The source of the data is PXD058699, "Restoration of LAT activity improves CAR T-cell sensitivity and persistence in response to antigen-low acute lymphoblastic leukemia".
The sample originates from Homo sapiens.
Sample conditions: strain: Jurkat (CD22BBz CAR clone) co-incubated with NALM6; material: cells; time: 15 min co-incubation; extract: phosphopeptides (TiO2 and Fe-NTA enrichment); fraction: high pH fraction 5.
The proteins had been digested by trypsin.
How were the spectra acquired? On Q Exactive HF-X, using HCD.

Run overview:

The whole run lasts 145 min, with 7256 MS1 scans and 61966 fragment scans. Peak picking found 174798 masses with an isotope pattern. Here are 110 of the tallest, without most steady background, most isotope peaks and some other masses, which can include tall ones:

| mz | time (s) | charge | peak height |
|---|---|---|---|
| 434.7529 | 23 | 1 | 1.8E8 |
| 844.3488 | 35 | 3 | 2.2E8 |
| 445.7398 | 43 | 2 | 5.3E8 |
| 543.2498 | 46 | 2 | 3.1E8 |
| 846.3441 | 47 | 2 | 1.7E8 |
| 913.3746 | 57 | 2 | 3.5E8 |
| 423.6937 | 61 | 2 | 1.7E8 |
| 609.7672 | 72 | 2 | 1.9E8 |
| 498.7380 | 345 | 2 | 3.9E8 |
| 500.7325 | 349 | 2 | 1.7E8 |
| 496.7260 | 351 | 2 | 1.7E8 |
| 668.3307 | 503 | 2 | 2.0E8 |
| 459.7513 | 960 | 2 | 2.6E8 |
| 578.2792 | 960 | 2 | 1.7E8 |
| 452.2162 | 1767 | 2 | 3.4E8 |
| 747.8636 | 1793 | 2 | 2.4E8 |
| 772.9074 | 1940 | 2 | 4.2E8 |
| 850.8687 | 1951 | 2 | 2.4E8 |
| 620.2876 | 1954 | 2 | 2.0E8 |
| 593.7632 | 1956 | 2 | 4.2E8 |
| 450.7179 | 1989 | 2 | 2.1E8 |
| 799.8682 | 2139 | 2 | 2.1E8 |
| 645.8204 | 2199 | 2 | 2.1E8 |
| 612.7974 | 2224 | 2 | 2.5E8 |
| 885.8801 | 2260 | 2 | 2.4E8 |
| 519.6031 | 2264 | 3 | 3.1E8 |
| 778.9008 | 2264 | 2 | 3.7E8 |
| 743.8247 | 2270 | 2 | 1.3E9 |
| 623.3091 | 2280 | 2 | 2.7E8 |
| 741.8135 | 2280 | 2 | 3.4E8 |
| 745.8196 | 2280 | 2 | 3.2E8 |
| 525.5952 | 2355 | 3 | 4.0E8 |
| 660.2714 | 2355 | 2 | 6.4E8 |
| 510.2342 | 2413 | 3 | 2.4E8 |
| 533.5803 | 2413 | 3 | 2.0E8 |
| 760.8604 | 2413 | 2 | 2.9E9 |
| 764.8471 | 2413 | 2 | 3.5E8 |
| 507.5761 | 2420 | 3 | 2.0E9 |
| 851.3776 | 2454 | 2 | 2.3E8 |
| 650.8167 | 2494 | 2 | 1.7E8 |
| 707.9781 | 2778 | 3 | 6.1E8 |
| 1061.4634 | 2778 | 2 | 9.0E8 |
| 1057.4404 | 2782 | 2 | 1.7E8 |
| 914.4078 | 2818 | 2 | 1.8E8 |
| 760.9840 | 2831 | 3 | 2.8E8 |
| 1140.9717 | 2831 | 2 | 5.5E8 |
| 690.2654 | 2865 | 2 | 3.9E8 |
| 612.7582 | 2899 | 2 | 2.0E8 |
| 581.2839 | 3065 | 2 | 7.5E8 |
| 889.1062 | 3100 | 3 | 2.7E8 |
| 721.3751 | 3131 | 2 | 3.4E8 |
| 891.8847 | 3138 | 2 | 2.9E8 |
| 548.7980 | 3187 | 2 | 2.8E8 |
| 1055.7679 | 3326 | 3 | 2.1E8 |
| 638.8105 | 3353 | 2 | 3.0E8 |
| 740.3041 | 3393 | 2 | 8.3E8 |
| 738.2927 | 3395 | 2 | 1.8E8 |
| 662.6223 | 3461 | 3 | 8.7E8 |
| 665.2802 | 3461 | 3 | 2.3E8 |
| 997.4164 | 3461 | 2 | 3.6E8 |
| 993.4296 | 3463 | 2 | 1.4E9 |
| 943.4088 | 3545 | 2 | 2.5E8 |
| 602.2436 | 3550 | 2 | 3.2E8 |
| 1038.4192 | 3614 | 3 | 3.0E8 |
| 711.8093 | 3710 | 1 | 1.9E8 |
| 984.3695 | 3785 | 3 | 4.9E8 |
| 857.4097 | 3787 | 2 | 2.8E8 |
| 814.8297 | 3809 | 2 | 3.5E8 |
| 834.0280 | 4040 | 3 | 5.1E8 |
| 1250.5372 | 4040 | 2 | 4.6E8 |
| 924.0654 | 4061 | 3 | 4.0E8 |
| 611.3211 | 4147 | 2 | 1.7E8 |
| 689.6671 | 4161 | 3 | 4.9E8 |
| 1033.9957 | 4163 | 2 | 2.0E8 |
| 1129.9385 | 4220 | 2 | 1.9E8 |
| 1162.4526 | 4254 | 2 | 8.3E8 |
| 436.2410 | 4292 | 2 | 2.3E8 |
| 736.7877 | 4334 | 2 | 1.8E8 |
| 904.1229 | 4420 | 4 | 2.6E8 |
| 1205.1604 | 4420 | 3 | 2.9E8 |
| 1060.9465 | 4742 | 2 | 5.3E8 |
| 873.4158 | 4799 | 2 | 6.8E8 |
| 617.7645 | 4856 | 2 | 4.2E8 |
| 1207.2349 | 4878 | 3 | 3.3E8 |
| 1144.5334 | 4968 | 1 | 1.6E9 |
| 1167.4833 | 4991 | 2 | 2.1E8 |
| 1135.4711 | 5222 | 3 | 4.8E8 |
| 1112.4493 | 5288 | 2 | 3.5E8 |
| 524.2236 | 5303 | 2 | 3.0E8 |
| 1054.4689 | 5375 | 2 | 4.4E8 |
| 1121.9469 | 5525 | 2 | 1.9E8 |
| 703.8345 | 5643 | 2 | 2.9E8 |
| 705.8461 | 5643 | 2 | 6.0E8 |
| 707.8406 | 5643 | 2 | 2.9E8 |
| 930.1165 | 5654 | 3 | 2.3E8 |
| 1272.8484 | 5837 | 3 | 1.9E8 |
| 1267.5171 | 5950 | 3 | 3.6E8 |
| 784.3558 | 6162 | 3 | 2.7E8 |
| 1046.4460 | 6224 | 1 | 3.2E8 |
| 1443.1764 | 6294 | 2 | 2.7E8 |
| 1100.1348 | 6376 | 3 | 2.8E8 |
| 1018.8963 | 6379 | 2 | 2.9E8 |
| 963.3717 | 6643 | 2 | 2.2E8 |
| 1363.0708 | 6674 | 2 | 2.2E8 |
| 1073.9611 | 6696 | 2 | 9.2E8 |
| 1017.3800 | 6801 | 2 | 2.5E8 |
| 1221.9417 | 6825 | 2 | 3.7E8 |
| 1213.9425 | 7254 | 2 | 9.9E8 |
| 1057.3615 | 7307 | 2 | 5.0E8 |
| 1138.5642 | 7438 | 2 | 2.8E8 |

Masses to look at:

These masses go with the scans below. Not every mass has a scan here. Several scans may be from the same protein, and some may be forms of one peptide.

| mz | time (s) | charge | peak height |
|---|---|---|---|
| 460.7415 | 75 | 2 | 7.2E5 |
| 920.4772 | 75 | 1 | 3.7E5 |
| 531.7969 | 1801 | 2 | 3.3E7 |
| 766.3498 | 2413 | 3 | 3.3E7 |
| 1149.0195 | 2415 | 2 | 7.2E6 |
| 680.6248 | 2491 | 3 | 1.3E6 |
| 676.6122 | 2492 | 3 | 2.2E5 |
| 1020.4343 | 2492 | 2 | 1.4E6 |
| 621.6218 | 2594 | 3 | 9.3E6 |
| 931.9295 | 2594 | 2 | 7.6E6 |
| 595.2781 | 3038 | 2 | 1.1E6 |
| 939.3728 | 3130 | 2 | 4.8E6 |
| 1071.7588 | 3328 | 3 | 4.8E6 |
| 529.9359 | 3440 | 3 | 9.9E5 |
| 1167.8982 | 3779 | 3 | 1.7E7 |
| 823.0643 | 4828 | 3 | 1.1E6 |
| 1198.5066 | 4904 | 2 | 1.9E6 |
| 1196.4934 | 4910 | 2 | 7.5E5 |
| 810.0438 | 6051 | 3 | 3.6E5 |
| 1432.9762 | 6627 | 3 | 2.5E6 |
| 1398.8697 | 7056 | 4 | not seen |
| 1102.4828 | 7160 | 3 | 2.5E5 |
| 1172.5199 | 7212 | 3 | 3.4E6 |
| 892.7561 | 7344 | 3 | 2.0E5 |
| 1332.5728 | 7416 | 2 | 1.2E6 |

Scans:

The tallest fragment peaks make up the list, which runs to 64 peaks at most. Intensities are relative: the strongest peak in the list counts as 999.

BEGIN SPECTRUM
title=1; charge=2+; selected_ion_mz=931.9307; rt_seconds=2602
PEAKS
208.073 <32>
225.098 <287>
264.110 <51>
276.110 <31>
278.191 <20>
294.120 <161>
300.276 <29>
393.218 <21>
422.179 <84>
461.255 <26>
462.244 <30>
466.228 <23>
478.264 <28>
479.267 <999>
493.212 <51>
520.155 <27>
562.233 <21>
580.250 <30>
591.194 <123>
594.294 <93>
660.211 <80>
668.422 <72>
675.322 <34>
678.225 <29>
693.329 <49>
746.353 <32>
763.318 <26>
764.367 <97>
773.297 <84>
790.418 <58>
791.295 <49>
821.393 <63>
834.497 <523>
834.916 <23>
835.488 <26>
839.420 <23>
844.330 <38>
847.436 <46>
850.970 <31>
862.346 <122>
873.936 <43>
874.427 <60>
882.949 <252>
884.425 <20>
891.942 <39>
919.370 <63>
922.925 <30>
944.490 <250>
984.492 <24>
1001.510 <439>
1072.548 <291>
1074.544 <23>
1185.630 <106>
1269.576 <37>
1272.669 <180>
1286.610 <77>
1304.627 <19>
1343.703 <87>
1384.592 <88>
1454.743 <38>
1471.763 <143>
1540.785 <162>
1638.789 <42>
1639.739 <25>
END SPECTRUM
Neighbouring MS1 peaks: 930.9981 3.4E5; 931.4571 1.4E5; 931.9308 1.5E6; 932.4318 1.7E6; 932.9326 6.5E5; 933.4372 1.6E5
Candidate: SHS(+79.97)QASLAGPGPVDPSNR(+6.02) (99%)
Fragment ions:
479.267: y4
594.294: y5
790.418: y7
847.436: y8
944.490: y9
1001.510: y10
1072.548: y11
1185.630: y12
1272.669: y13
1343.703: y14
1471.763: y15
225.098: b2
520.155: b4
591.194: b5
678.225: b6
862.346: b8
919.370: b9
1269.576: b13
1384.592: b14
461.255: y4-H2O
462.244: y4-NH3
984.492: y10-NH3
1454.743: y15-NH3
1540.785: y16-H3PO4
839.420: y17-H3PO4^2
294.120: b3-H3PO4
422.179: b4-H3PO4
493.212: b5-H3PO4
580.250: b6-H3PO4
660.211: b6-H2O
693.329: b7-H3PO4
773.297: b7-H2O
764.367: b8-H3PO4
844.330: b8-H2O
821.393: b9-H3PO4
1286.610: b14-H3PO4
882.949: p-H3PO4^2
922.925: p-H2O^2
466.228: internal PGPVD

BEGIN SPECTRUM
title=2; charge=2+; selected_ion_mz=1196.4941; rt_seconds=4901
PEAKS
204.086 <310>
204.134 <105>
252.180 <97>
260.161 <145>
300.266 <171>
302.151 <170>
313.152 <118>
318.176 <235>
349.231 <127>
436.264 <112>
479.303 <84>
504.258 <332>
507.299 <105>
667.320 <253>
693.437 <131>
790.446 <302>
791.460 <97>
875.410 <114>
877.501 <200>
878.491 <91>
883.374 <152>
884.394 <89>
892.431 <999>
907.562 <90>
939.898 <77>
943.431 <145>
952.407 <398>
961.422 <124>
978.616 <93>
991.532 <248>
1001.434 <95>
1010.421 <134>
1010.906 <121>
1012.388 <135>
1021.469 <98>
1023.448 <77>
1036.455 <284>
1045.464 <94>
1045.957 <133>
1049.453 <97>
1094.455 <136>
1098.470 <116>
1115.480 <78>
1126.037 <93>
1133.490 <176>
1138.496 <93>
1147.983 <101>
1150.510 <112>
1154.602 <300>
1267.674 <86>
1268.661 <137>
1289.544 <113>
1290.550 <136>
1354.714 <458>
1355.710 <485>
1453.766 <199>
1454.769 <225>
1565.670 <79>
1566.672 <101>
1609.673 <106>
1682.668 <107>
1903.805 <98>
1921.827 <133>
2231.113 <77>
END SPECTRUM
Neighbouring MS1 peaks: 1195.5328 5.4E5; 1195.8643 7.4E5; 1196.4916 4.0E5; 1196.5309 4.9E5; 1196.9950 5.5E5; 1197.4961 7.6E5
Candidate: GFPAPSQSSTS(+79.97)DEEPGAYWNGK (30%); alternatively GFPAPSQSS(+79.97)TSDEEPGAYWNGK (25%); alternatively GFPAPSQS(+79.97)STSDEEPGAYWNGK (20%); alternatively GFPAPSQSST(+79.97)SDEEPGAYWNGK (15%)
Localization is not certain.
Fragment ions (best match):
204.134: y2
318.176: y3
504.258: y4
667.320: y5
892.431: y8
1021.469: y9
1150.510: y10
1010.421: y18^2
1094.455: y20^2
302.151: b3
875.410: y8-NH3
1133.490: y10-NH3
1609.673: y15-H3PO4
1921.827: y18-H3PO4
961.422: y18-H3PO4^2
1045.464: y20-H3PO4^2
943.431: b10-NH3
313.152: internal PSQ
1045.957: y20-H3PO4^2 M+1

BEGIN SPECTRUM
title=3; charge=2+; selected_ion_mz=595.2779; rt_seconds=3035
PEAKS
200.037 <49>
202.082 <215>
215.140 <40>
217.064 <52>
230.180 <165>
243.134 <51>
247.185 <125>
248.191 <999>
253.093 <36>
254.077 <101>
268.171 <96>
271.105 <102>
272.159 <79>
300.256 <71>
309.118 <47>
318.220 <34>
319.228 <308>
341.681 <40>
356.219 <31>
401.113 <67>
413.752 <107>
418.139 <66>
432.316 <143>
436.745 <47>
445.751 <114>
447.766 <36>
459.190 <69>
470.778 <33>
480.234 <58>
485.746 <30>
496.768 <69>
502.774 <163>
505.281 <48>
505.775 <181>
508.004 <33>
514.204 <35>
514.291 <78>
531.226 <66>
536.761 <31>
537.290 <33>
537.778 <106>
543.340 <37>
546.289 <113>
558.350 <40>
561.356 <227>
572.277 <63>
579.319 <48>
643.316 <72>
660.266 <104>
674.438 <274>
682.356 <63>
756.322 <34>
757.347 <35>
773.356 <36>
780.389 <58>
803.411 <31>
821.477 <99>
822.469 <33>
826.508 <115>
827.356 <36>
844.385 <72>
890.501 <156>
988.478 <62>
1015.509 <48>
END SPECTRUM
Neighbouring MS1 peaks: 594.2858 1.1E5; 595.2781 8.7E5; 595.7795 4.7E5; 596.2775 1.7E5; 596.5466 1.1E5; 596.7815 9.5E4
Candidate: SNS(+79.97)M(+15.99)LELAPK(+4.03) (99%)
Fragment ions:
248.191: y2
319.228: y3
432.316: y4
561.356: y5
674.438: y6
821.477: y7
988.478: y8
202.082: b2
230.180: y2-H2O
543.340: y5-H2O
890.501: y8-H3PO4
445.751: y8-H3PO4^2
502.774: y9-H3PO4^2
271.105: b3-H3PO4
418.139: b4-H3PO4
531.226: b5-H3PO4
660.266: b6-H3PO4
773.356: b7-H3PO4
844.385: b8-H3PO4
546.289: p-H3PO4^2
215.140: internal LE-CO
243.134: internal LE
356.219: internal LEL

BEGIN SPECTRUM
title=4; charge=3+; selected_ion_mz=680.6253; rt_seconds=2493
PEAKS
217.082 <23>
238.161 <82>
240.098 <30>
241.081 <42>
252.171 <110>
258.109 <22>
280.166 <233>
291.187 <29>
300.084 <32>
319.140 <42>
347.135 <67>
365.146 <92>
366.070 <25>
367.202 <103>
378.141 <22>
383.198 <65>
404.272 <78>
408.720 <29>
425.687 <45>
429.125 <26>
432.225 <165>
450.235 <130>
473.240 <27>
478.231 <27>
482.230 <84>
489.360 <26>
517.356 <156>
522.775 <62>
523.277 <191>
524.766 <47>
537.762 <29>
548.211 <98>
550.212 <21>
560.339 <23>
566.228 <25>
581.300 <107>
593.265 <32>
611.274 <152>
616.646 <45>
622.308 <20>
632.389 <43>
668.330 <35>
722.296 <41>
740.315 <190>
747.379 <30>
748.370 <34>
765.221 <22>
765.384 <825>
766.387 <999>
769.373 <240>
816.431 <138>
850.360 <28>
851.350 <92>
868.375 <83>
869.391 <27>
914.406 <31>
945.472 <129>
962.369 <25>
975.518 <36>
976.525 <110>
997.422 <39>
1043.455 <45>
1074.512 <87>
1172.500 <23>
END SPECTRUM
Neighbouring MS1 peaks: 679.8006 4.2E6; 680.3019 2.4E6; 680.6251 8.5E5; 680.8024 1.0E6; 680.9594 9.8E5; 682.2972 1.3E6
Candidate: R(+6.02)QLLDS(+79.97)DEEQEEDEGR(+6.02) (99%)
Fragment ions:
238.161: y2
367.202: y3
482.230: y4
611.274: y5
740.315: y6
868.375: y7
997.422: y8
291.187: b2
404.272: b3
517.356: b4
632.389: b5
914.406: b7
1043.455: b8
1172.500: b9
593.265: y5-H2O
850.360: y7-H2O
851.350: y7-NH3
425.687: y7-H2O^2
816.431: b7-H3PO4
408.720: b7-H3PO4^2
945.472: b8-H3PO4
473.240: b8-H3PO4^2
1074.512: b9-H3PO4
537.762: b9-H3PO4^2
489.360: a4

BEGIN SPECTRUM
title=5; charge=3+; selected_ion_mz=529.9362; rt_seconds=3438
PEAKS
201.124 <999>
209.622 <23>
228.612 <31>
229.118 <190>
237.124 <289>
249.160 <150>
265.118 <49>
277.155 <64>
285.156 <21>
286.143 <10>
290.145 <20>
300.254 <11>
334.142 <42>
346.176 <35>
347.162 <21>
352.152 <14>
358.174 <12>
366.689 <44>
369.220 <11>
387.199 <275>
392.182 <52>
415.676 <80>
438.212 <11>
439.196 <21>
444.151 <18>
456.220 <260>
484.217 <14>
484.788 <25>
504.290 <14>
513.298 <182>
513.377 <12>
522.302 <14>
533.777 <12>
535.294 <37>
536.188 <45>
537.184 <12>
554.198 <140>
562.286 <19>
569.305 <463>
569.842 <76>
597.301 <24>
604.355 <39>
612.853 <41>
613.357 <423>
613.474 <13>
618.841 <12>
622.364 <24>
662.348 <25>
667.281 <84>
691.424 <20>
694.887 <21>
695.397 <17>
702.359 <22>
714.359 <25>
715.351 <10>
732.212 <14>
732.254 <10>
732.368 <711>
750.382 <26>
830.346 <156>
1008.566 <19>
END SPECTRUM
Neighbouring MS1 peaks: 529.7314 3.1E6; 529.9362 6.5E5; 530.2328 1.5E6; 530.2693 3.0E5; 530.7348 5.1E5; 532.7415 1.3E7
Candidate: TYSLGS(+79.97)ALR(+6.02)PSTSR(+6.02) (65%); alternatively TYSLGSALR(+6.02)PS(+79.97)TSR(+6.02) (25%)
Localization is not certain.
Fragment ions (best match):
369.220: y3
277.155: y5^2
533.777: y9^2
562.286: y10^2
618.841: y11^2
662.348: y12^2
265.118: b2
352.152: b3
535.294: y5-H2O
484.788: y9-H3PO4^2
513.298: y10-H3PO4^2
569.842: y11-H3PO4^2
613.357: y12-H3PO4^2
694.887: y13-H3PO4^2
334.142: b3-H2O
237.124: a2
286.143: internal PST

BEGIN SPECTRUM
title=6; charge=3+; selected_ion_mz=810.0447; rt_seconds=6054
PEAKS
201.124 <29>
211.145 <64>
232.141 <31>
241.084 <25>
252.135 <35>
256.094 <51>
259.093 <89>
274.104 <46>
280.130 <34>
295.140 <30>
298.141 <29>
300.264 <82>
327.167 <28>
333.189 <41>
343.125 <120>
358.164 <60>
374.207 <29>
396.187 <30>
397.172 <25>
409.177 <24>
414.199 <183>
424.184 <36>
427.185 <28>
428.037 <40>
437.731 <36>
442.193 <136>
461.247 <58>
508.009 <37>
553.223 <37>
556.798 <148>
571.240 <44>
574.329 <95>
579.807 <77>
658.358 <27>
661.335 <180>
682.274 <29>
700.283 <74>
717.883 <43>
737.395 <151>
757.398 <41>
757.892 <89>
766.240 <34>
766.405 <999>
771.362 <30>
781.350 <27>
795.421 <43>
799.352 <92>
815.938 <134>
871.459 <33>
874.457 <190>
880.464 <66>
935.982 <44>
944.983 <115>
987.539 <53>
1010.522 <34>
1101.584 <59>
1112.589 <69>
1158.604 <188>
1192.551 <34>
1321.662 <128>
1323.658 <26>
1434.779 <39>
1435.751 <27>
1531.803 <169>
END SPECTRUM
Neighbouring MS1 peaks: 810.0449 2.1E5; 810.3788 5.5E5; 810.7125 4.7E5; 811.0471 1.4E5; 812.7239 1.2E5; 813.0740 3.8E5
Candidate: SGES(+79.97)VEEVPLYGNLHYLQTGR (95%); alternatively S(+79.97)GESVEEVPLYGNLHYLQTGR (5%)
Localization is not certain.
Fragment ions (best match):
232.141: y2
333.189: y3
461.247: y4
574.329: y5
737.395: y6
874.457: y7
437.731: y7^2
987.539: y8
1101.584: y9
1158.604: y10
579.807: y10^2
1321.662: y11
661.335: y11^2
717.883: y12^2
1531.803: y13
766.405: y13^2
815.938: y14^2
880.464: y15^2
944.983: y16^2
274.104: b3
757.398: y13-H2O^2
757.892: y13-NH3^2
871.459: y15-H2O^2
935.982: y16-H2O^2
256.094: b3-H2O
343.125: b4-H3PO4
442.193: b5-H3PO4
571.240: b6-H3PO4
700.283: b7-H3PO4
799.352: b8-H3PO4
211.145: internal PL
241.084: internal EE-H2O
259.093: internal EE
358.164: internal VEE
374.207: internal PLY
658.358: internal PLYGNL

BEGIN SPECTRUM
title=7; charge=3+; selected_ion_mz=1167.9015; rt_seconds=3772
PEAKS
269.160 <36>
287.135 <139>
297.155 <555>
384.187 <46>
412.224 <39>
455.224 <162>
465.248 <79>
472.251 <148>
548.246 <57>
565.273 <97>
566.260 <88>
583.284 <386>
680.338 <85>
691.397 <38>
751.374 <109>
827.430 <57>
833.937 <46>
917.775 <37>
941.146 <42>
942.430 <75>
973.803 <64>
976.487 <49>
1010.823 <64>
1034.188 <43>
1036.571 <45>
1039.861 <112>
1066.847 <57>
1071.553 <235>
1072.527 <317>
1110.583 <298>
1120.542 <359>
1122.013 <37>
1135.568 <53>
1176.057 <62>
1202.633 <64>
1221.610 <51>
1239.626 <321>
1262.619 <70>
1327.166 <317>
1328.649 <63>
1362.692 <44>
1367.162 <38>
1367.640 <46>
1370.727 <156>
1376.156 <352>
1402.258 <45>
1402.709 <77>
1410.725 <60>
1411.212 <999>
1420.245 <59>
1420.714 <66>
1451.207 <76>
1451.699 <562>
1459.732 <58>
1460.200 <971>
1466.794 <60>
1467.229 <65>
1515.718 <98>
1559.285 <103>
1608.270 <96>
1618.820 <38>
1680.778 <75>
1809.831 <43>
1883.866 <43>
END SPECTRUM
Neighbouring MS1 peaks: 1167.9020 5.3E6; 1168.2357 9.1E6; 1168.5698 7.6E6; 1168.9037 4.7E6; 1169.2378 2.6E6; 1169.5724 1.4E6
Candidate: TGQPAQPAPSAQQPPR(+6.02)PPAS(+79.97)PDEPSVAASSVGSSR(+6.02) (90%)
Fragment ions:
412.224: y4
827.430: y9
1110.583: y12
1239.626: y13
1451.699: y15
1883.866: y19
942.430: y19^2
1120.542: y22^2
1376.156: y27^2
1460.200: y29^2
1608.270: y32^2
1072.527: y32^3
287.135: b3
384.187: b4
455.224: b5
583.284: b6
680.338: b7
751.374: b8
1262.619: b13
1618.820: b16
1221.610: y13-H2O
1071.553: y22-H3PO4^2
1135.568: y23-H3PO4^2
1176.057: y23-NH3^2
1327.166: y27-H3PO4^2
1367.162: y27-H2O^2
1367.640: y27-NH3^2
1362.692: y28-H3PO4^2
1411.212: y29-H3PO4^2
1451.207: y29-H2O^2
1515.718: y30-NH3^2
1559.285: y32-H3PO4^2
565.273: b6-H2O
566.260: b6-NH3
297.155: internal QPA
465.248: internal PAQPA

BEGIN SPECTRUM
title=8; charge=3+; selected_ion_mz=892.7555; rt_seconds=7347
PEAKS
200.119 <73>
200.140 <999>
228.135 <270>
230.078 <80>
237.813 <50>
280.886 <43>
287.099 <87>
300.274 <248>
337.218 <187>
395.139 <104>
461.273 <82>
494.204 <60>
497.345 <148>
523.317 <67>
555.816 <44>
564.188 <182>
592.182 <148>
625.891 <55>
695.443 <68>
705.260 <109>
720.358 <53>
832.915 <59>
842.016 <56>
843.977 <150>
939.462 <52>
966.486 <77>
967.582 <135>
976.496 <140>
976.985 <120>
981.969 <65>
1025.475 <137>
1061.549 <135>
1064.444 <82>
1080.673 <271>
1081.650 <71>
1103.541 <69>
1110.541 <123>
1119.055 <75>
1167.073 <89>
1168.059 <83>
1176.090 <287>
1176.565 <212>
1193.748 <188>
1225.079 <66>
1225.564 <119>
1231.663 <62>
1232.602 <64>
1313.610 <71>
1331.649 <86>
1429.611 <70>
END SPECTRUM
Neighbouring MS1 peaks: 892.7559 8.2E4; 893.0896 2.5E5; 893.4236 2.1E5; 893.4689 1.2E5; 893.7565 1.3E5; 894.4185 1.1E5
Candidate: NINDGLSSLFSVVEHS(+79.97)GSTESVWK(+4.03) (40%); alternatively NINDGLSSLFSVVEHSGS(+79.97)TESVWK(+4.03) (35%); alternatively NINDGLSSLFSVVEHSGST(+79.97)ESVWK(+4.03) (15%)
Localization is not certain.
Fragment ions (best match):
337.218: y2
523.317: y4
1064.444: y9
1429.611: y12
981.969: y17^2
1025.475: y18^2
1110.541: y20^2
1168.059: y21^2
1225.079: y22^2
228.135: b2
966.486: y9-H3PO4
1103.541: y10-H3PO4
1232.602: y11-H3PO4
1331.649: y12-H3PO4
832.915: y15-H3PO4^2
976.496: y18-H3PO4^2
1061.549: y20-H3PO4^2
1119.055: y21-H3PO4^2
1176.090: y22-H3PO4^2
200.140: a2
230.078: internal ND
287.099: internal NDG

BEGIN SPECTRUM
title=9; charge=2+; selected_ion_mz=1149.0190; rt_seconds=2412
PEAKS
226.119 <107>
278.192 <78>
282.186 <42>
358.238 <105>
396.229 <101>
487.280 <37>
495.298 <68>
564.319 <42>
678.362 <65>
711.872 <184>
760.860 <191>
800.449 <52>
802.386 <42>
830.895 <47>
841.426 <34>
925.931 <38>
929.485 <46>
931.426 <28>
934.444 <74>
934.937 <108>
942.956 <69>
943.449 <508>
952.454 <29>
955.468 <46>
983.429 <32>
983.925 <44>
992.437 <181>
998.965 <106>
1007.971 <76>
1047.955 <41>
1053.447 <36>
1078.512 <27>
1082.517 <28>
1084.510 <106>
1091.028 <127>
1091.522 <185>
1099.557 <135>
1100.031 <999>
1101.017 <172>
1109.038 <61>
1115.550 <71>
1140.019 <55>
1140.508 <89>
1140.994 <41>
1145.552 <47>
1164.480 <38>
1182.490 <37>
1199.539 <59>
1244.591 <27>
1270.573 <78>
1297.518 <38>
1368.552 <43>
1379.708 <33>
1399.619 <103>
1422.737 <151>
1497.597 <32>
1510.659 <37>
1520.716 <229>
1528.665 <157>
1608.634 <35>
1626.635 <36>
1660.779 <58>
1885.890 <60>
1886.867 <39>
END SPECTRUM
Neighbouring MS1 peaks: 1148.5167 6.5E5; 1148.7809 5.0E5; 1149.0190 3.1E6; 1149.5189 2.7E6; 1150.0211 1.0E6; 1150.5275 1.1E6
Candidate: AIEPQK(+4.03)EEADENYNS(+79.97)VNTR(+6.02) (99%)
Fragment ions:
282.186: y2
396.229: y3
495.298: y4
1053.447: y8
1182.490: y9
1297.518: y10
1368.552: y11
1497.597: y12
1626.635: y13
992.437: y16^2
800.449: b7
929.485: b8
1115.550: b10
1244.591: b11
564.319: y5-H3PO4
678.362: y6-H3PO4
841.426: y7-H3PO4
955.468: y8-H3PO4
1084.510: y9-H3PO4
1164.480: y9-H2O
1199.539: y10-H3PO4
1270.573: y11-H3PO4
1399.619: y12-H3PO4
1528.665: y13-H3PO4
1608.634: y13-H2O
1660.779: y14-H3PO4
830.895: y14-H3PO4^2
1885.890: y16-H3PO4
943.449: y16-H3PO4^2
983.429: y16-H2O^2
983.925: y16-NH3^2
1007.971: y17-H3PO4^2
1047.955: y17-H2O^2
1100.031: p-H3PO4^2
1140.019: p-H2O^2
1140.508: p-NH3^2
226.119: internal PQ
358.238: internal PQK(+4.03)
487.280: internal EPQK(+4.03)

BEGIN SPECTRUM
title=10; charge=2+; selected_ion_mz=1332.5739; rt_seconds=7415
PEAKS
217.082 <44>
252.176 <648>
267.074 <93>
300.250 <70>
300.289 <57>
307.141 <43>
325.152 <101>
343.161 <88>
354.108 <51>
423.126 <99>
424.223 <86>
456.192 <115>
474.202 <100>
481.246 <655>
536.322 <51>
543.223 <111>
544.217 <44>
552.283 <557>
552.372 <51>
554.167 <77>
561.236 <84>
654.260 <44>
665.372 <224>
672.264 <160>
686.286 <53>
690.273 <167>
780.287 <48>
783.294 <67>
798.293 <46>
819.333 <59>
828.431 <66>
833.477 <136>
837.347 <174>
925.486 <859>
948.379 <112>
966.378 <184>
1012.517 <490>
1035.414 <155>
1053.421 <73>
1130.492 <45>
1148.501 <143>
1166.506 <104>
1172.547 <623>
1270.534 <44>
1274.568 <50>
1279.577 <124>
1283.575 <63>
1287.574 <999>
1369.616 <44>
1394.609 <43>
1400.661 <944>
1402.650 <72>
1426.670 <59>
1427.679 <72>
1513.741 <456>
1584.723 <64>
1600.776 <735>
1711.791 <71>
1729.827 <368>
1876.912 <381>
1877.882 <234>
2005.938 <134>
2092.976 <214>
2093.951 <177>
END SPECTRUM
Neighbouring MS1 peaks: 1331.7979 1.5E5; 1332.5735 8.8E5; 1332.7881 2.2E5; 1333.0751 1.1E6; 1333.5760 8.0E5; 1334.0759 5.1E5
Candidate: S(+79.97)VSSMSEFESLLDC(+57.02)SPYLAGGDAR(+6.02) (60%); alternatively SVS(+79.97)SMSEFESLLDC(+57.02)SPYLAGGDAR(+6.02) (30%); alternatively SVSS(+79.97)MSEFESLLDC(+57.02)SPYLAGGDAR(+6.02) (10%)
Localization is not certain.
Fragment ions (best match):
252.176: y2
424.223: y4
481.246: y5
552.283: y6
665.372: y7
828.431: y8
925.486: y9
1012.517: y10
1172.547: y11
1287.574: y12
1400.661: y13
1513.741: y14
1600.776: y15
1729.827: y16
2005.938: y18
2092.976: y19
267.074: b2
354.108: b3
1270.534: y12-NH3
1711.791: y16-H2O
343.161: b4-H3PO4
423.126: b4-H2O
474.202: b5-H3PO4
554.167: b5-H2O
561.236: b6-H3PO4
690.273: b7-H3PO4
837.347: b8-H3PO4
966.378: b9-H3PO4
1053.421: b10-H3PO4
1166.506: b11-H3PO4
1279.577: b12-H3PO4
1394.609: b13-H3PO4
1283.575: p-H3PO4^2
217.082: internal SE

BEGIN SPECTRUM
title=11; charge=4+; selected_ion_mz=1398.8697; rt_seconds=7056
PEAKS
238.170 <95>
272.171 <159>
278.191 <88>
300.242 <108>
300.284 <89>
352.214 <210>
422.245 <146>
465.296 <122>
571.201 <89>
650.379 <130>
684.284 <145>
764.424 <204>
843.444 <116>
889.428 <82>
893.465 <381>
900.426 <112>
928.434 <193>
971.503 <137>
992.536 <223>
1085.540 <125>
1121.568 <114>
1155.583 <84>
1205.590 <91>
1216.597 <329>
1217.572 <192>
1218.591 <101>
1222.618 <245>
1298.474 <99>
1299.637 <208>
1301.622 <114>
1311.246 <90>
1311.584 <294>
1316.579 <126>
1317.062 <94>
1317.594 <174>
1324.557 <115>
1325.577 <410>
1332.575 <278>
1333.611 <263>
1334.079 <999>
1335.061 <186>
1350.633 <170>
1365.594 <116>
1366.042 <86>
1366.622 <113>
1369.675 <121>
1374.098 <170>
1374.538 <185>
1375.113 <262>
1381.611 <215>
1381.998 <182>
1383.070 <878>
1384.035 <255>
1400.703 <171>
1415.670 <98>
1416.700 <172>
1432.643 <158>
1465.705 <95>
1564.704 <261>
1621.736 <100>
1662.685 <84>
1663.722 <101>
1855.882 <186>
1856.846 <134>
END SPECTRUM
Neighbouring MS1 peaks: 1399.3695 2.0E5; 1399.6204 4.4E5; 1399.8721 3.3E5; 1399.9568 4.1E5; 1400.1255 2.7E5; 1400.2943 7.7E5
Candidate: no confident match

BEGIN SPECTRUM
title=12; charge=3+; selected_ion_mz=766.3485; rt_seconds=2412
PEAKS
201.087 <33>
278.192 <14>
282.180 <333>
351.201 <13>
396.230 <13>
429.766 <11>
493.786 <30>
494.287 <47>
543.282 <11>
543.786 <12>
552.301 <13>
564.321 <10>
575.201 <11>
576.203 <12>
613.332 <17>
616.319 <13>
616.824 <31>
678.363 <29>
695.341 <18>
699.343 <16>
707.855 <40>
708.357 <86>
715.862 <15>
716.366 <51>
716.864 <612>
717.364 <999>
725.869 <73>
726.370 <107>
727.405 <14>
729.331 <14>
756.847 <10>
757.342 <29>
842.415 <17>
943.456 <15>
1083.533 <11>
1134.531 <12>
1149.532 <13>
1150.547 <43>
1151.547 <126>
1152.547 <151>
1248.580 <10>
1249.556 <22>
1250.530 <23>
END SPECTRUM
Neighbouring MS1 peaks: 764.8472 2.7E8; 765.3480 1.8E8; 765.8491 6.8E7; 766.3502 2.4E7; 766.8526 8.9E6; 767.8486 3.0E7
Candidate: AIEPQK(+4.03)EEADENYNS(+79.97)VNTR(+6.02) (60%)
Fragment ions:
396.230: y3
564.321: y5-H3PO4
678.363: y6-H3PO4
943.456: y16-H3PO4^2

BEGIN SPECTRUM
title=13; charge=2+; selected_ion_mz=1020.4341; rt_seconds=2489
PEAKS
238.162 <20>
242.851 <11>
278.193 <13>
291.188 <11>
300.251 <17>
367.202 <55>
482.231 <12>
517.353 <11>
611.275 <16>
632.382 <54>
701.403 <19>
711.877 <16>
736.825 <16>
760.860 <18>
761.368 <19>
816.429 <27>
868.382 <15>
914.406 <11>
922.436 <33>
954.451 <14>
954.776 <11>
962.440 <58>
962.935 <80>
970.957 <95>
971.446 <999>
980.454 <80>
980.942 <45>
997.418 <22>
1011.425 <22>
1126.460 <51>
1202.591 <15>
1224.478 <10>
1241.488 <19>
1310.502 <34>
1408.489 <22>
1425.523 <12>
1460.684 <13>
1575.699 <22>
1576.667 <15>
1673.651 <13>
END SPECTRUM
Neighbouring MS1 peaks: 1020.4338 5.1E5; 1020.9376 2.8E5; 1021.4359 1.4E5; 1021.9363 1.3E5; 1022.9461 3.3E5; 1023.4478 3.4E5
The same neutral mass as scan 4, in a different charge state and at about the same time. The peaks in common include scan 4's b5, b7, y2, y3, y4, y5, y7 and y8.
Candidate: R(+6.02)QLLDS(+79.97)DEEQEEDEGR(+6.02) (99%)
Fragment ions:
238.162: y2
367.202: y3
482.231: y4
611.275: y5
868.382: y7
997.418: y8
1126.460: y9
1241.488: y10
1408.489: y11
291.188: b2
517.353: b4
632.382: b5
914.406: b7
1673.651: b13
1310.502: y11-H3PO4
1425.523: y12-H3PO4
701.403: b6-H3PO4
816.429: b7-H3PO4
1575.699: b13-H3PO4
971.446: p-H3PO4^2
1011.425: p-H2O^2

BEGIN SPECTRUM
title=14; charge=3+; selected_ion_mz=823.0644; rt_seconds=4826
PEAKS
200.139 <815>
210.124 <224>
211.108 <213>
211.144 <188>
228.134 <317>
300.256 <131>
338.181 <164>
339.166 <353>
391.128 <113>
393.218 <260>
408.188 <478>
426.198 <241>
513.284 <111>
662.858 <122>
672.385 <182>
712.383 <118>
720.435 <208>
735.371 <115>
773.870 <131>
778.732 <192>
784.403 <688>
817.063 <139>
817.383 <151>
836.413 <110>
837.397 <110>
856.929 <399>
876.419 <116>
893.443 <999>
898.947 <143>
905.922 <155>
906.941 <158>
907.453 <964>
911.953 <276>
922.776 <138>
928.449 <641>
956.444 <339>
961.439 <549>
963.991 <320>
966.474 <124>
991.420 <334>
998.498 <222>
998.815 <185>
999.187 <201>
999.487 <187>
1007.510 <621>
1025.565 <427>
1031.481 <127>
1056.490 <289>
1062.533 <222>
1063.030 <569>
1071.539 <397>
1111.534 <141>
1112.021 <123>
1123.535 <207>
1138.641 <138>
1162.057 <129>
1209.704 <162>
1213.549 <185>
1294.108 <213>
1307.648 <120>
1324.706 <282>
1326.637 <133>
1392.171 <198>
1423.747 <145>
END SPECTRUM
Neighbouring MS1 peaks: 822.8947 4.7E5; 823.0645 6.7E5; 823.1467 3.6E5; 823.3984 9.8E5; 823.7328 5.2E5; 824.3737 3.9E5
Candidate: QVQSLTC(+57.02)EVDALK(+4.03)GTNES(+79.97)LER(+6.02) (98%)
Fragment ions:
991.420: y8
1123.535: y9
1307.648: y11
905.922: y15^2
956.444: y16^2
1056.490: y18^2
228.134: b2
817.383: b7
735.371: y6-H3PO4
836.413: y7-H3PO4
893.443: y8-H3PO4
1025.565: y9-H3PO4
513.284: y9-H3PO4^2
1138.641: y10-H3PO4
1209.704: y11-H3PO4
1324.706: y12-H3PO4
662.858: y12-H3PO4^2
712.383: y13-H3PO4^2
856.929: y15-H3PO4^2
907.453: y16-H3PO4^2
963.991: y17-H3PO4^2
1007.510: y18-H3PO4^2
1071.539: y19-H3PO4^2
1111.534: y19-H2O^2
1112.021: y19-NH3^2
210.124: b2-H2O
211.108: b2-NH3
338.181: b3-H2O
339.166: b3-NH3
426.198: b4-NH3
1213.549: b11-H2O
1326.637: b12-H2O
200.139: a2
817.063: p-H2O^3
391.128: internal TC(+57.02)E

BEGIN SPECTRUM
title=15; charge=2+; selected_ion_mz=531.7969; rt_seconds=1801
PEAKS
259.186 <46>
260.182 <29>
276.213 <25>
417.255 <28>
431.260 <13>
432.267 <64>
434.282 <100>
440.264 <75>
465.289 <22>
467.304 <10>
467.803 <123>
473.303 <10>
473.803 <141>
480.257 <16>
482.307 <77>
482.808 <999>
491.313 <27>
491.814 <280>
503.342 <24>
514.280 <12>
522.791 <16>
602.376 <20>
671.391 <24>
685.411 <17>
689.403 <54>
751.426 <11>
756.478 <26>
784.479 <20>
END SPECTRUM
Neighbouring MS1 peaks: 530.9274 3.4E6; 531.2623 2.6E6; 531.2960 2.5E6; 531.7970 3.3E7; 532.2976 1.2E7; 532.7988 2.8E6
Candidate: LR(+6.02)SS(+79.97)VPGVR(+6.02) (80%); alternatively LR(+6.02)S(+79.97)SVPGVR(+6.02) (20%)
Localization is not certain.
Fragment ions (best match):
434.282: y4
276.213: b2
417.255: y4-NH3
602.376: y6-H3PO4
689.403: y7-H3PO4
259.186: b2-NH3
432.267: b4-H3PO4
685.411: b7-H3PO4
784.479: b8-H3PO4
482.808: p-H3PO4^2
522.791: p-H2O^2

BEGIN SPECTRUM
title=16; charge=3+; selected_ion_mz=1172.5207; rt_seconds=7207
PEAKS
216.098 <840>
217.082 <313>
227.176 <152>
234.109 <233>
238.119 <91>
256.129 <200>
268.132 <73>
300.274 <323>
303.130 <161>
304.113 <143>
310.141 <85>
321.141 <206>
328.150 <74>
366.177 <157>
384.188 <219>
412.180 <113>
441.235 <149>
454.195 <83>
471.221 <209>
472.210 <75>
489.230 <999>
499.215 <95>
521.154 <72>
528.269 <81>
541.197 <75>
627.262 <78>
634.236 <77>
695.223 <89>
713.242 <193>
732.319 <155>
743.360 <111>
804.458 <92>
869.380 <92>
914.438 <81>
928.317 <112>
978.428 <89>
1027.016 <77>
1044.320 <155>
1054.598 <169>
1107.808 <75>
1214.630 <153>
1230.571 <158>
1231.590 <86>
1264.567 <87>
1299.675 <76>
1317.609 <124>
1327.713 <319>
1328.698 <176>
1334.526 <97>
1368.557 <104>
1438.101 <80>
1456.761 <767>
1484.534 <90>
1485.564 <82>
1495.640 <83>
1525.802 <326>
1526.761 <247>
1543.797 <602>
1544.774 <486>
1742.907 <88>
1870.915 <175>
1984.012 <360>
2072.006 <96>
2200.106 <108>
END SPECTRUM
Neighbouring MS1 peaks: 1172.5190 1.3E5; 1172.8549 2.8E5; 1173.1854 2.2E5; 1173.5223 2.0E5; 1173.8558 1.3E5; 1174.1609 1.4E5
Candidate: LITSFLELHC(+57.02)LESPTELSQSS(+79.97)DSEAGDPASQS (25%); alternatively LITSFLELHC(+57.02)LESPTELS(+79.97)QSSDSEAGDPASQS (25%); alternatively LITSFLELHC(+57.02)LESPTELSQS(+79.97)SDSEAGDPASQS (25%); alternatively LITSFLELHC(+57.02)LESPTELSQSSDS(+79.97)EAGDPASQS (15%)
Localization is not certain.
Fragment ions (best match):
234.109: y2
321.141: y3
489.230: y5
732.319: y8
227.176: b2
804.458: b7
1054.598: b9
1214.630: b10
1327.713: b11
1456.761: b12
1543.797: b13
1870.915: b16
1984.012: b17
216.098: y2-H2O
217.082: y2-NH3
303.130: y3-H2O
304.113: y3-NH3
471.221: y5-H2O
472.210: y5-NH3
1027.016: b18-H2O^2
238.119: internal PAS-H2O
256.129: internal PAS
310.141: internal PTE-H2O
328.150: internal PTE
384.188: internal PASQ
441.235: internal PTEL
528.269: internal PTELS

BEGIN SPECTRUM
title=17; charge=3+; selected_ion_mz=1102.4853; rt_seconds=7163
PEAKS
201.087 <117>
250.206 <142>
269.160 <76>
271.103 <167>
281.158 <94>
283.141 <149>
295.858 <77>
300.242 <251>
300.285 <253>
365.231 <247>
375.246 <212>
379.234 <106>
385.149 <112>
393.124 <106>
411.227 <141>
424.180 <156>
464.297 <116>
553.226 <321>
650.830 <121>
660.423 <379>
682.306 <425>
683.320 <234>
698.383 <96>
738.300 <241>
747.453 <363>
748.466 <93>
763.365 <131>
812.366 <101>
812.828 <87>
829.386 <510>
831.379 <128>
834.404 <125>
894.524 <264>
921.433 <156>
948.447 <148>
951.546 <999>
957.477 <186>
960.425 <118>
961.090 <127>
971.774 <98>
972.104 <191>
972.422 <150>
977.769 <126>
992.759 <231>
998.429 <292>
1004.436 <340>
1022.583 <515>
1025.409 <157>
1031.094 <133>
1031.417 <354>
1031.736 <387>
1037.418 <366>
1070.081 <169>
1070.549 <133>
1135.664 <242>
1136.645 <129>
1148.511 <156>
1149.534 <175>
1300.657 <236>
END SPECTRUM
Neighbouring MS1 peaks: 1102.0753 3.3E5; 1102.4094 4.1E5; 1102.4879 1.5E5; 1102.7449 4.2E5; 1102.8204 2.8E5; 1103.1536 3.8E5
Candidate: NAPPGGDEPLAETES(+79.97)ES(+79.97)EAELAGFSPVVDVK(+4.03) (55%); alternatively NAPPGGDEPLAET(+79.97)ESES(+79.97)EAELAGFSPVVDVK(+4.03) (20%); alternatively NAPPGGDEPLAET(+79.97)ES(+79.97)ESEAELAGFSPVVDVK(+4.03) (15%)
Localization is not certain.
Fragment ions (best match):
250.206: y2
365.231: y3
464.297: y4
660.423: y6
747.453: y7
894.524: y8
951.546: y9
1022.583: y10
1135.664: y11
283.141: b3
738.300: b8
948.447: b10
1148.511: b12
424.180: internal PPGGD
553.226: internal PPGGDE

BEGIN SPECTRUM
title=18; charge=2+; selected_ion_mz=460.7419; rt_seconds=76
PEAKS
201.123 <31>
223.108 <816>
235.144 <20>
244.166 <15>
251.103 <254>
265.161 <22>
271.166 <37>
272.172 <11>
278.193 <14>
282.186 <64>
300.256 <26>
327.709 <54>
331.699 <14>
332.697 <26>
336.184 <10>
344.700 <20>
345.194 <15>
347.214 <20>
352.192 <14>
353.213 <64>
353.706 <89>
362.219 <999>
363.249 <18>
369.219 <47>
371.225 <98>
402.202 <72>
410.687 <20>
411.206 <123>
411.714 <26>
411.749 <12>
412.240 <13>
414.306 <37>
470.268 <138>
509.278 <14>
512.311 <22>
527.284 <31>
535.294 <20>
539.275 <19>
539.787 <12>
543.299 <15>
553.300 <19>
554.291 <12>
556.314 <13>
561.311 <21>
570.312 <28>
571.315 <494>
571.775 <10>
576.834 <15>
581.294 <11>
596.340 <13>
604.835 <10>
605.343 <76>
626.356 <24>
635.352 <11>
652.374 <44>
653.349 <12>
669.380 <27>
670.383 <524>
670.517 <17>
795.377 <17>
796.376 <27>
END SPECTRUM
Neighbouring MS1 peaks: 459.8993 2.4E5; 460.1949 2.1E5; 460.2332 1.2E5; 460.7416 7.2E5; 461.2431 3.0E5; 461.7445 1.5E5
Candidate: SYVTTSTR(+6.02) (99%)
Fragment ions:
282.186: y2
369.219: y3
470.268: y4
571.315: y5
670.383: y6
251.103: b2
265.161: y2-NH3
352.192: y3-NH3
553.300: y5-H2O
554.291: y5-NH3
652.374: y6-H2O
223.108: a2
201.123: internal VT

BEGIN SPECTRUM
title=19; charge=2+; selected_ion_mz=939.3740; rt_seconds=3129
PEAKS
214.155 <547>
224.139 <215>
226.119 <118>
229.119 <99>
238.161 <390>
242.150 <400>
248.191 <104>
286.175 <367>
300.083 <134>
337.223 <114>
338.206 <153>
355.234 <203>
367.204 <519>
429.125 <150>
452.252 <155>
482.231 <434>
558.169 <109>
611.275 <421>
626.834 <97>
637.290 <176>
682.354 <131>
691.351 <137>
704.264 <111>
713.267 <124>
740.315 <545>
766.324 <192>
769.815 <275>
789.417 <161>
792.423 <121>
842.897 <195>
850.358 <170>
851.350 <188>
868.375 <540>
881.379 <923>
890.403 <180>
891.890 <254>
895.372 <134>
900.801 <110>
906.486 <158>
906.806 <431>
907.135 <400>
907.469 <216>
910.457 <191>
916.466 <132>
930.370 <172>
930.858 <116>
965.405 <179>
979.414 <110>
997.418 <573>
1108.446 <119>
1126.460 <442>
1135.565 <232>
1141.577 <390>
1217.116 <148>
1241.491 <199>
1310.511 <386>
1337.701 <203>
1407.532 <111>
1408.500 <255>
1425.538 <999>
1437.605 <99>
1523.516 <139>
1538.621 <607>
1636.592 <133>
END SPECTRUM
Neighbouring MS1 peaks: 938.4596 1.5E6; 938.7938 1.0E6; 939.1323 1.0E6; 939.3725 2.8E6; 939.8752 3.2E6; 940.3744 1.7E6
Against scan 13, the neutral mass is about 162.12 Da lighter. The peaks in common include scan 13's y3, y4, y5, y7, y8, y9, y10 and y11. Moved by the same mass: that scan's b4 to 355.234 (b3 here).
Candidate: QLLDS(+79.97)DEEQEEDEGR(+6.02) (99%)
Fragment ions:
238.161: y2
367.204: y3
482.231: y4
611.275: y5
740.315: y6
868.375: y7
997.418: y8
1126.460: y9
1241.491: y10
1408.500: y11
1523.516: y12
1636.592: y13
242.150: b2
355.234: b3
850.358: y7-H2O
851.350: y7-NH3
979.414: y8-H2O
1108.446: y9-H2O
1310.511: y11-H3PO4
1425.538: y12-H3PO4
713.267: y12-H3PO4^2
1538.621: y13-H3PO4
769.815: y13-H3PO4^2
224.139: b2-H2O
337.223: b3-H2O
338.206: b3-NH3
452.252: b4-H2O
214.155: a2
930.370: p-H2O^2
930.858: p-NH3^2
229.119: internal LD

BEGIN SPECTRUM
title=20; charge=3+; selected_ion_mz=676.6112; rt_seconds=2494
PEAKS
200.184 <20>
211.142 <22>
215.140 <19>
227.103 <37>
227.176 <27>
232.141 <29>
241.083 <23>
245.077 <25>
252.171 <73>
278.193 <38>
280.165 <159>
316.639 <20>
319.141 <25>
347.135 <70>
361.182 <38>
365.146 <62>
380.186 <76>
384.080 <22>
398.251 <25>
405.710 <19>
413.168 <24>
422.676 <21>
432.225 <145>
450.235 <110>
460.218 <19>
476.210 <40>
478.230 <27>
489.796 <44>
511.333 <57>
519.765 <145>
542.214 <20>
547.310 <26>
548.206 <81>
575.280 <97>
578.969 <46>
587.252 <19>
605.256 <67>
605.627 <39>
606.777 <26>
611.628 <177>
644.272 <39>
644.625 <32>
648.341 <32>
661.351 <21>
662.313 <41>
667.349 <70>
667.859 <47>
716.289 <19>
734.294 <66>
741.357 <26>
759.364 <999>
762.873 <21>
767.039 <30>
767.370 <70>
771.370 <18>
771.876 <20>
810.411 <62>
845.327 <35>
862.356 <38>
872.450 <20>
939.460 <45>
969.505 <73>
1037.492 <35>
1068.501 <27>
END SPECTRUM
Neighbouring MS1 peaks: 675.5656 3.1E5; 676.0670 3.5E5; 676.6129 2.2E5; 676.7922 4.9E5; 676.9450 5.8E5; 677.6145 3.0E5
Candidate: RQLLDS(+79.97)DEEQEEDEGR (99%)
Fragment ions:
232.141: y2
361.182: y3
476.210: y4
605.256: y5
734.294: y6
862.356: y7
398.251: b3
511.333: b4
716.289: y6-H2O
845.327: y7-NH3
422.676: y7-H2O^2
810.411: b7-H3PO4
405.710: b7-H3PO4^2
939.460: b8-H3PO4
1068.501: b9-H3PO4

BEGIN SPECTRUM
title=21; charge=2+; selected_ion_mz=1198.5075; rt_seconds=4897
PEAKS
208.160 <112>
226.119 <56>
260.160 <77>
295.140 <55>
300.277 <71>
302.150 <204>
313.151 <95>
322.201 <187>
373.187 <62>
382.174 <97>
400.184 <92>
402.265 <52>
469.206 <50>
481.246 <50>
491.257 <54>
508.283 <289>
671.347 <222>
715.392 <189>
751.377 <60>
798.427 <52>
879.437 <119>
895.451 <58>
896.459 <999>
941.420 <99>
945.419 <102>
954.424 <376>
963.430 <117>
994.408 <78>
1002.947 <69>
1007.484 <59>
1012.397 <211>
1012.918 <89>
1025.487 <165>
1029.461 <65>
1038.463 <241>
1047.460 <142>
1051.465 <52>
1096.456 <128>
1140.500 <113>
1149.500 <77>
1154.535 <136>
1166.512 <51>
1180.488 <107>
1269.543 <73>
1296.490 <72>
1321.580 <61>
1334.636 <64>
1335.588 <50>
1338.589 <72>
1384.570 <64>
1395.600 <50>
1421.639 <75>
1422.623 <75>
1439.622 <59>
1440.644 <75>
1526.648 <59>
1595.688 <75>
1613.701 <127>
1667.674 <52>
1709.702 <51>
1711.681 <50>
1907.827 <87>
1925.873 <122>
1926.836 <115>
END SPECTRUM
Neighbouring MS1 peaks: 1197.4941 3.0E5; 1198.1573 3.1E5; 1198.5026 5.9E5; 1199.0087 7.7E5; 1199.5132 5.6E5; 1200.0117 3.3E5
Candidate: GFPAPSQSSTS(+79.97)DEEPGAYWNGK(+4.03) (80%); alternatively GFPAPSQSST(+79.97)SDEEPGAYWNGK(+4.03) (15%); alternatively GFPAPSQSS(+79.97)TSDEEPGAYWNGK(+4.03) (5%)
Localization is not certain.
Fragment ions (best match):
208.160: y2
322.201: y3
508.283: y4
671.347: y5
896.459: y8
1025.487: y9
1154.535: y10
1711.681: y15
1012.397: y18^2
1096.456: y20^2
302.150: b3
373.187: b4
491.257: y4-NH3
879.437: y8-NH3
1007.484: y9-H2O
1338.589: y12-H3PO4
1439.622: y13-H3PO4
1526.648: y14-H3PO4
1613.701: y15-H3PO4
1925.873: y18-H3PO4
963.430: y18-H3PO4^2
1047.460: y20-H3PO4^2
1029.461: b11-H3PO4
1149.500: p-H3PO4^2
226.119: internal PGA
295.140: internal PSQ-H2O
313.151: internal PSQ
400.184: internal PSQS

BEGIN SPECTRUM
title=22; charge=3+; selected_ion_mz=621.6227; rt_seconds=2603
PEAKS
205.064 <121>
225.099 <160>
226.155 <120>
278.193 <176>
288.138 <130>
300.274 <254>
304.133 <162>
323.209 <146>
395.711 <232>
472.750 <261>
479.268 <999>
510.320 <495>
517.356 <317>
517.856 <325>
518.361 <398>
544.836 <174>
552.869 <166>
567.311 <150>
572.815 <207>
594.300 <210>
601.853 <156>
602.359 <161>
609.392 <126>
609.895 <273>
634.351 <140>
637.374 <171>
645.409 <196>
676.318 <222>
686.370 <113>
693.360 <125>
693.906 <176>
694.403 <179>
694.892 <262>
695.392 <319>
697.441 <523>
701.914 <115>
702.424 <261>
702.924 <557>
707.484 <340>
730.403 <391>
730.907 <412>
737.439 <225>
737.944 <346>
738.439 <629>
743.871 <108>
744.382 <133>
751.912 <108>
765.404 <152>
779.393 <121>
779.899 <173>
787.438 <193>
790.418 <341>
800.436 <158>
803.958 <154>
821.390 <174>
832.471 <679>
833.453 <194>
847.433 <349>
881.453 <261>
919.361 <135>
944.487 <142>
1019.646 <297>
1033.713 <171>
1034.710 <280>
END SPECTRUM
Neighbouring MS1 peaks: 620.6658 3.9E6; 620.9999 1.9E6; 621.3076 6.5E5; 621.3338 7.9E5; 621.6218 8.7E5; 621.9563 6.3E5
Candidate: SHSQAS(+79.97)LAGPGPVDPSNR(+6.02) (45%); alternatively SHS(+79.97)QASLAGPGPVDPSNR(+6.02) (30%); alternatively S(+79.97)HSQASLAGPGPVDPSNR(+6.02) (15%)
Localization is not certain.
Fragment ions (best match):
479.268: y4
594.300: y5
693.360: y6
790.418: y7
395.711: y7^2
847.433: y8
944.487: y9
472.750: y9^2
225.099: b2
919.361: b9
821.390: b9-H3PO4

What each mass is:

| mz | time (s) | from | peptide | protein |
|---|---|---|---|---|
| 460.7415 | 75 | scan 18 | SYVTTSTR(+6.02) | VIM |
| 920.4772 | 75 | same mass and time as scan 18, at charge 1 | SYVTTSTR(+6.02) | VIM |
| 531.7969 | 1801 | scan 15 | LR(+6.02)SS(+79.97)VPGVR(+6.02) (site uncertain) | VIM |
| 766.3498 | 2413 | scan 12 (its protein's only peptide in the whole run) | AIEPQK(+4.03)EEADENYNS(+79.97)VNTR(+6.02) (uncertain) | STX4, if the peptide is right (rests on one peptide) |
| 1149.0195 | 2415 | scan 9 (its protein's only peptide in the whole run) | AIEPQK(+4.03)EEADENYNS(+79.97)VNTR(+6.02) | STX4 (rests on one peptide) |
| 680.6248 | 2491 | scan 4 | R(+6.02)QLLDS(+79.97)DEEQEEDEGR(+6.02) | TIMELESS |
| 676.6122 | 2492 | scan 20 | RQLLDS(+79.97)DEEQEEDEGR | TIMELESS |
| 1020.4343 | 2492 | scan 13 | R(+6.02)QLLDS(+79.97)DEEQEEDEGR(+6.02) | TIMELESS |
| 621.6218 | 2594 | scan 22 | SHSQAS(+79.97)LAGPGPVDPSNR(+6.02) (site uncertain) | CGN |
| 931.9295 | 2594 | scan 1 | SHS(+79.97)QASLAGPGPVDPSNR(+6.02) | CGN |
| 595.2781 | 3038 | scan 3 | SNS(+79.97)M(+15.99)LELAPK(+4.03) | CGN |
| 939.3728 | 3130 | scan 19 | QLLDS(+79.97)DEEQEEDEGR(+6.02) | TIMELESS |
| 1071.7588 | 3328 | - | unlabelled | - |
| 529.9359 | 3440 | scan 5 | TYSLGS(+79.97)ALR(+6.02)PSTSR(+6.02) (site uncertain) | VIM |
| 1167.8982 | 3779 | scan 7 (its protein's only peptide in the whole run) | TGQPAQPAPSAQQPPR(+6.02)PPAS(+79.97)PDEPSVAASSVGSSR(+6.02) | MTCL2 (rests on one peptide) |
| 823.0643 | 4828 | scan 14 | QVQSLTC(+57.02)EVDALK(+4.03)GTNES(+79.97)LER(+6.02) | VIM |
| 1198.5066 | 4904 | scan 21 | GFPAPSQSSTS(+79.97)DEEPGAYWNGK(+4.03) (site uncertain) | CGN |
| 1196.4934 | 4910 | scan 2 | GFPAPSQSSTS(+79.97)DEEPGAYWNGK (site uncertain) | CGN |
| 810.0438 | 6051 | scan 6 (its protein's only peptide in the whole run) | SGES(+79.97)VEEVPLYGNLHYLQTGR (site uncertain) | SIT1 (rests on one peptide) |
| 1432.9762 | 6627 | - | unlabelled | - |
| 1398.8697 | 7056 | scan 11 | unlabelled | - |
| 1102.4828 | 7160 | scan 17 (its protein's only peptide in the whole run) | NAPPGGDEPLAETES(+79.97)ES(+79.97)EAELAGFSPVVDVK(+4.03) (site uncertain) | RETREG2 (rests on one peptide) |
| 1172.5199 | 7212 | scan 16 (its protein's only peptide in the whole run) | LITSFLELHC(+57.02)LESPTELSQSS(+79.97)DSEAGDPASQS (site uncertain) | CYBC1 (rests on one peptide) |
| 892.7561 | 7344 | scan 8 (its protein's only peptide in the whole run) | NINDGLSSLFSVVEHS(+79.97)GSTESVWK(+4.03) (site uncertain) | MTCL2 (rests on one peptide) |
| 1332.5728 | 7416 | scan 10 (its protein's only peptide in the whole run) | S(+79.97)VSSMSEFESLLDC(+57.02)SPYLAGGDAR(+6.02) (site uncertain) | MTCL2 (rests on one peptide) |

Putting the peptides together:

- Scans 1, 2, 3, 21 and 22: 3 peptides of Cingulin (CGN, Q9P2M7). These scans cover residues 110-131 and 135-162 of its 1203 residues.
- Scans 4, 13, 19 and 20: 2 peptides of Protein timeless homolog (TIMELESS, Q9UNS1). These scans cover residues 1168-1183 of its 1208 residues.
- Scans 5, 14, 15 and 18: 4 peptides of Vimentin (VIM, P08670). These scans cover residues 29-50, 70-78 and 322-342 of its 466 residues.
- Scans 7, 8 and 10: 3 peptides of Microtubule cross-linking factor 2 (MTCL2, O94964). These scans cover residues 156-190, 1164-1187 and 1487-1510 of its 1661 residues.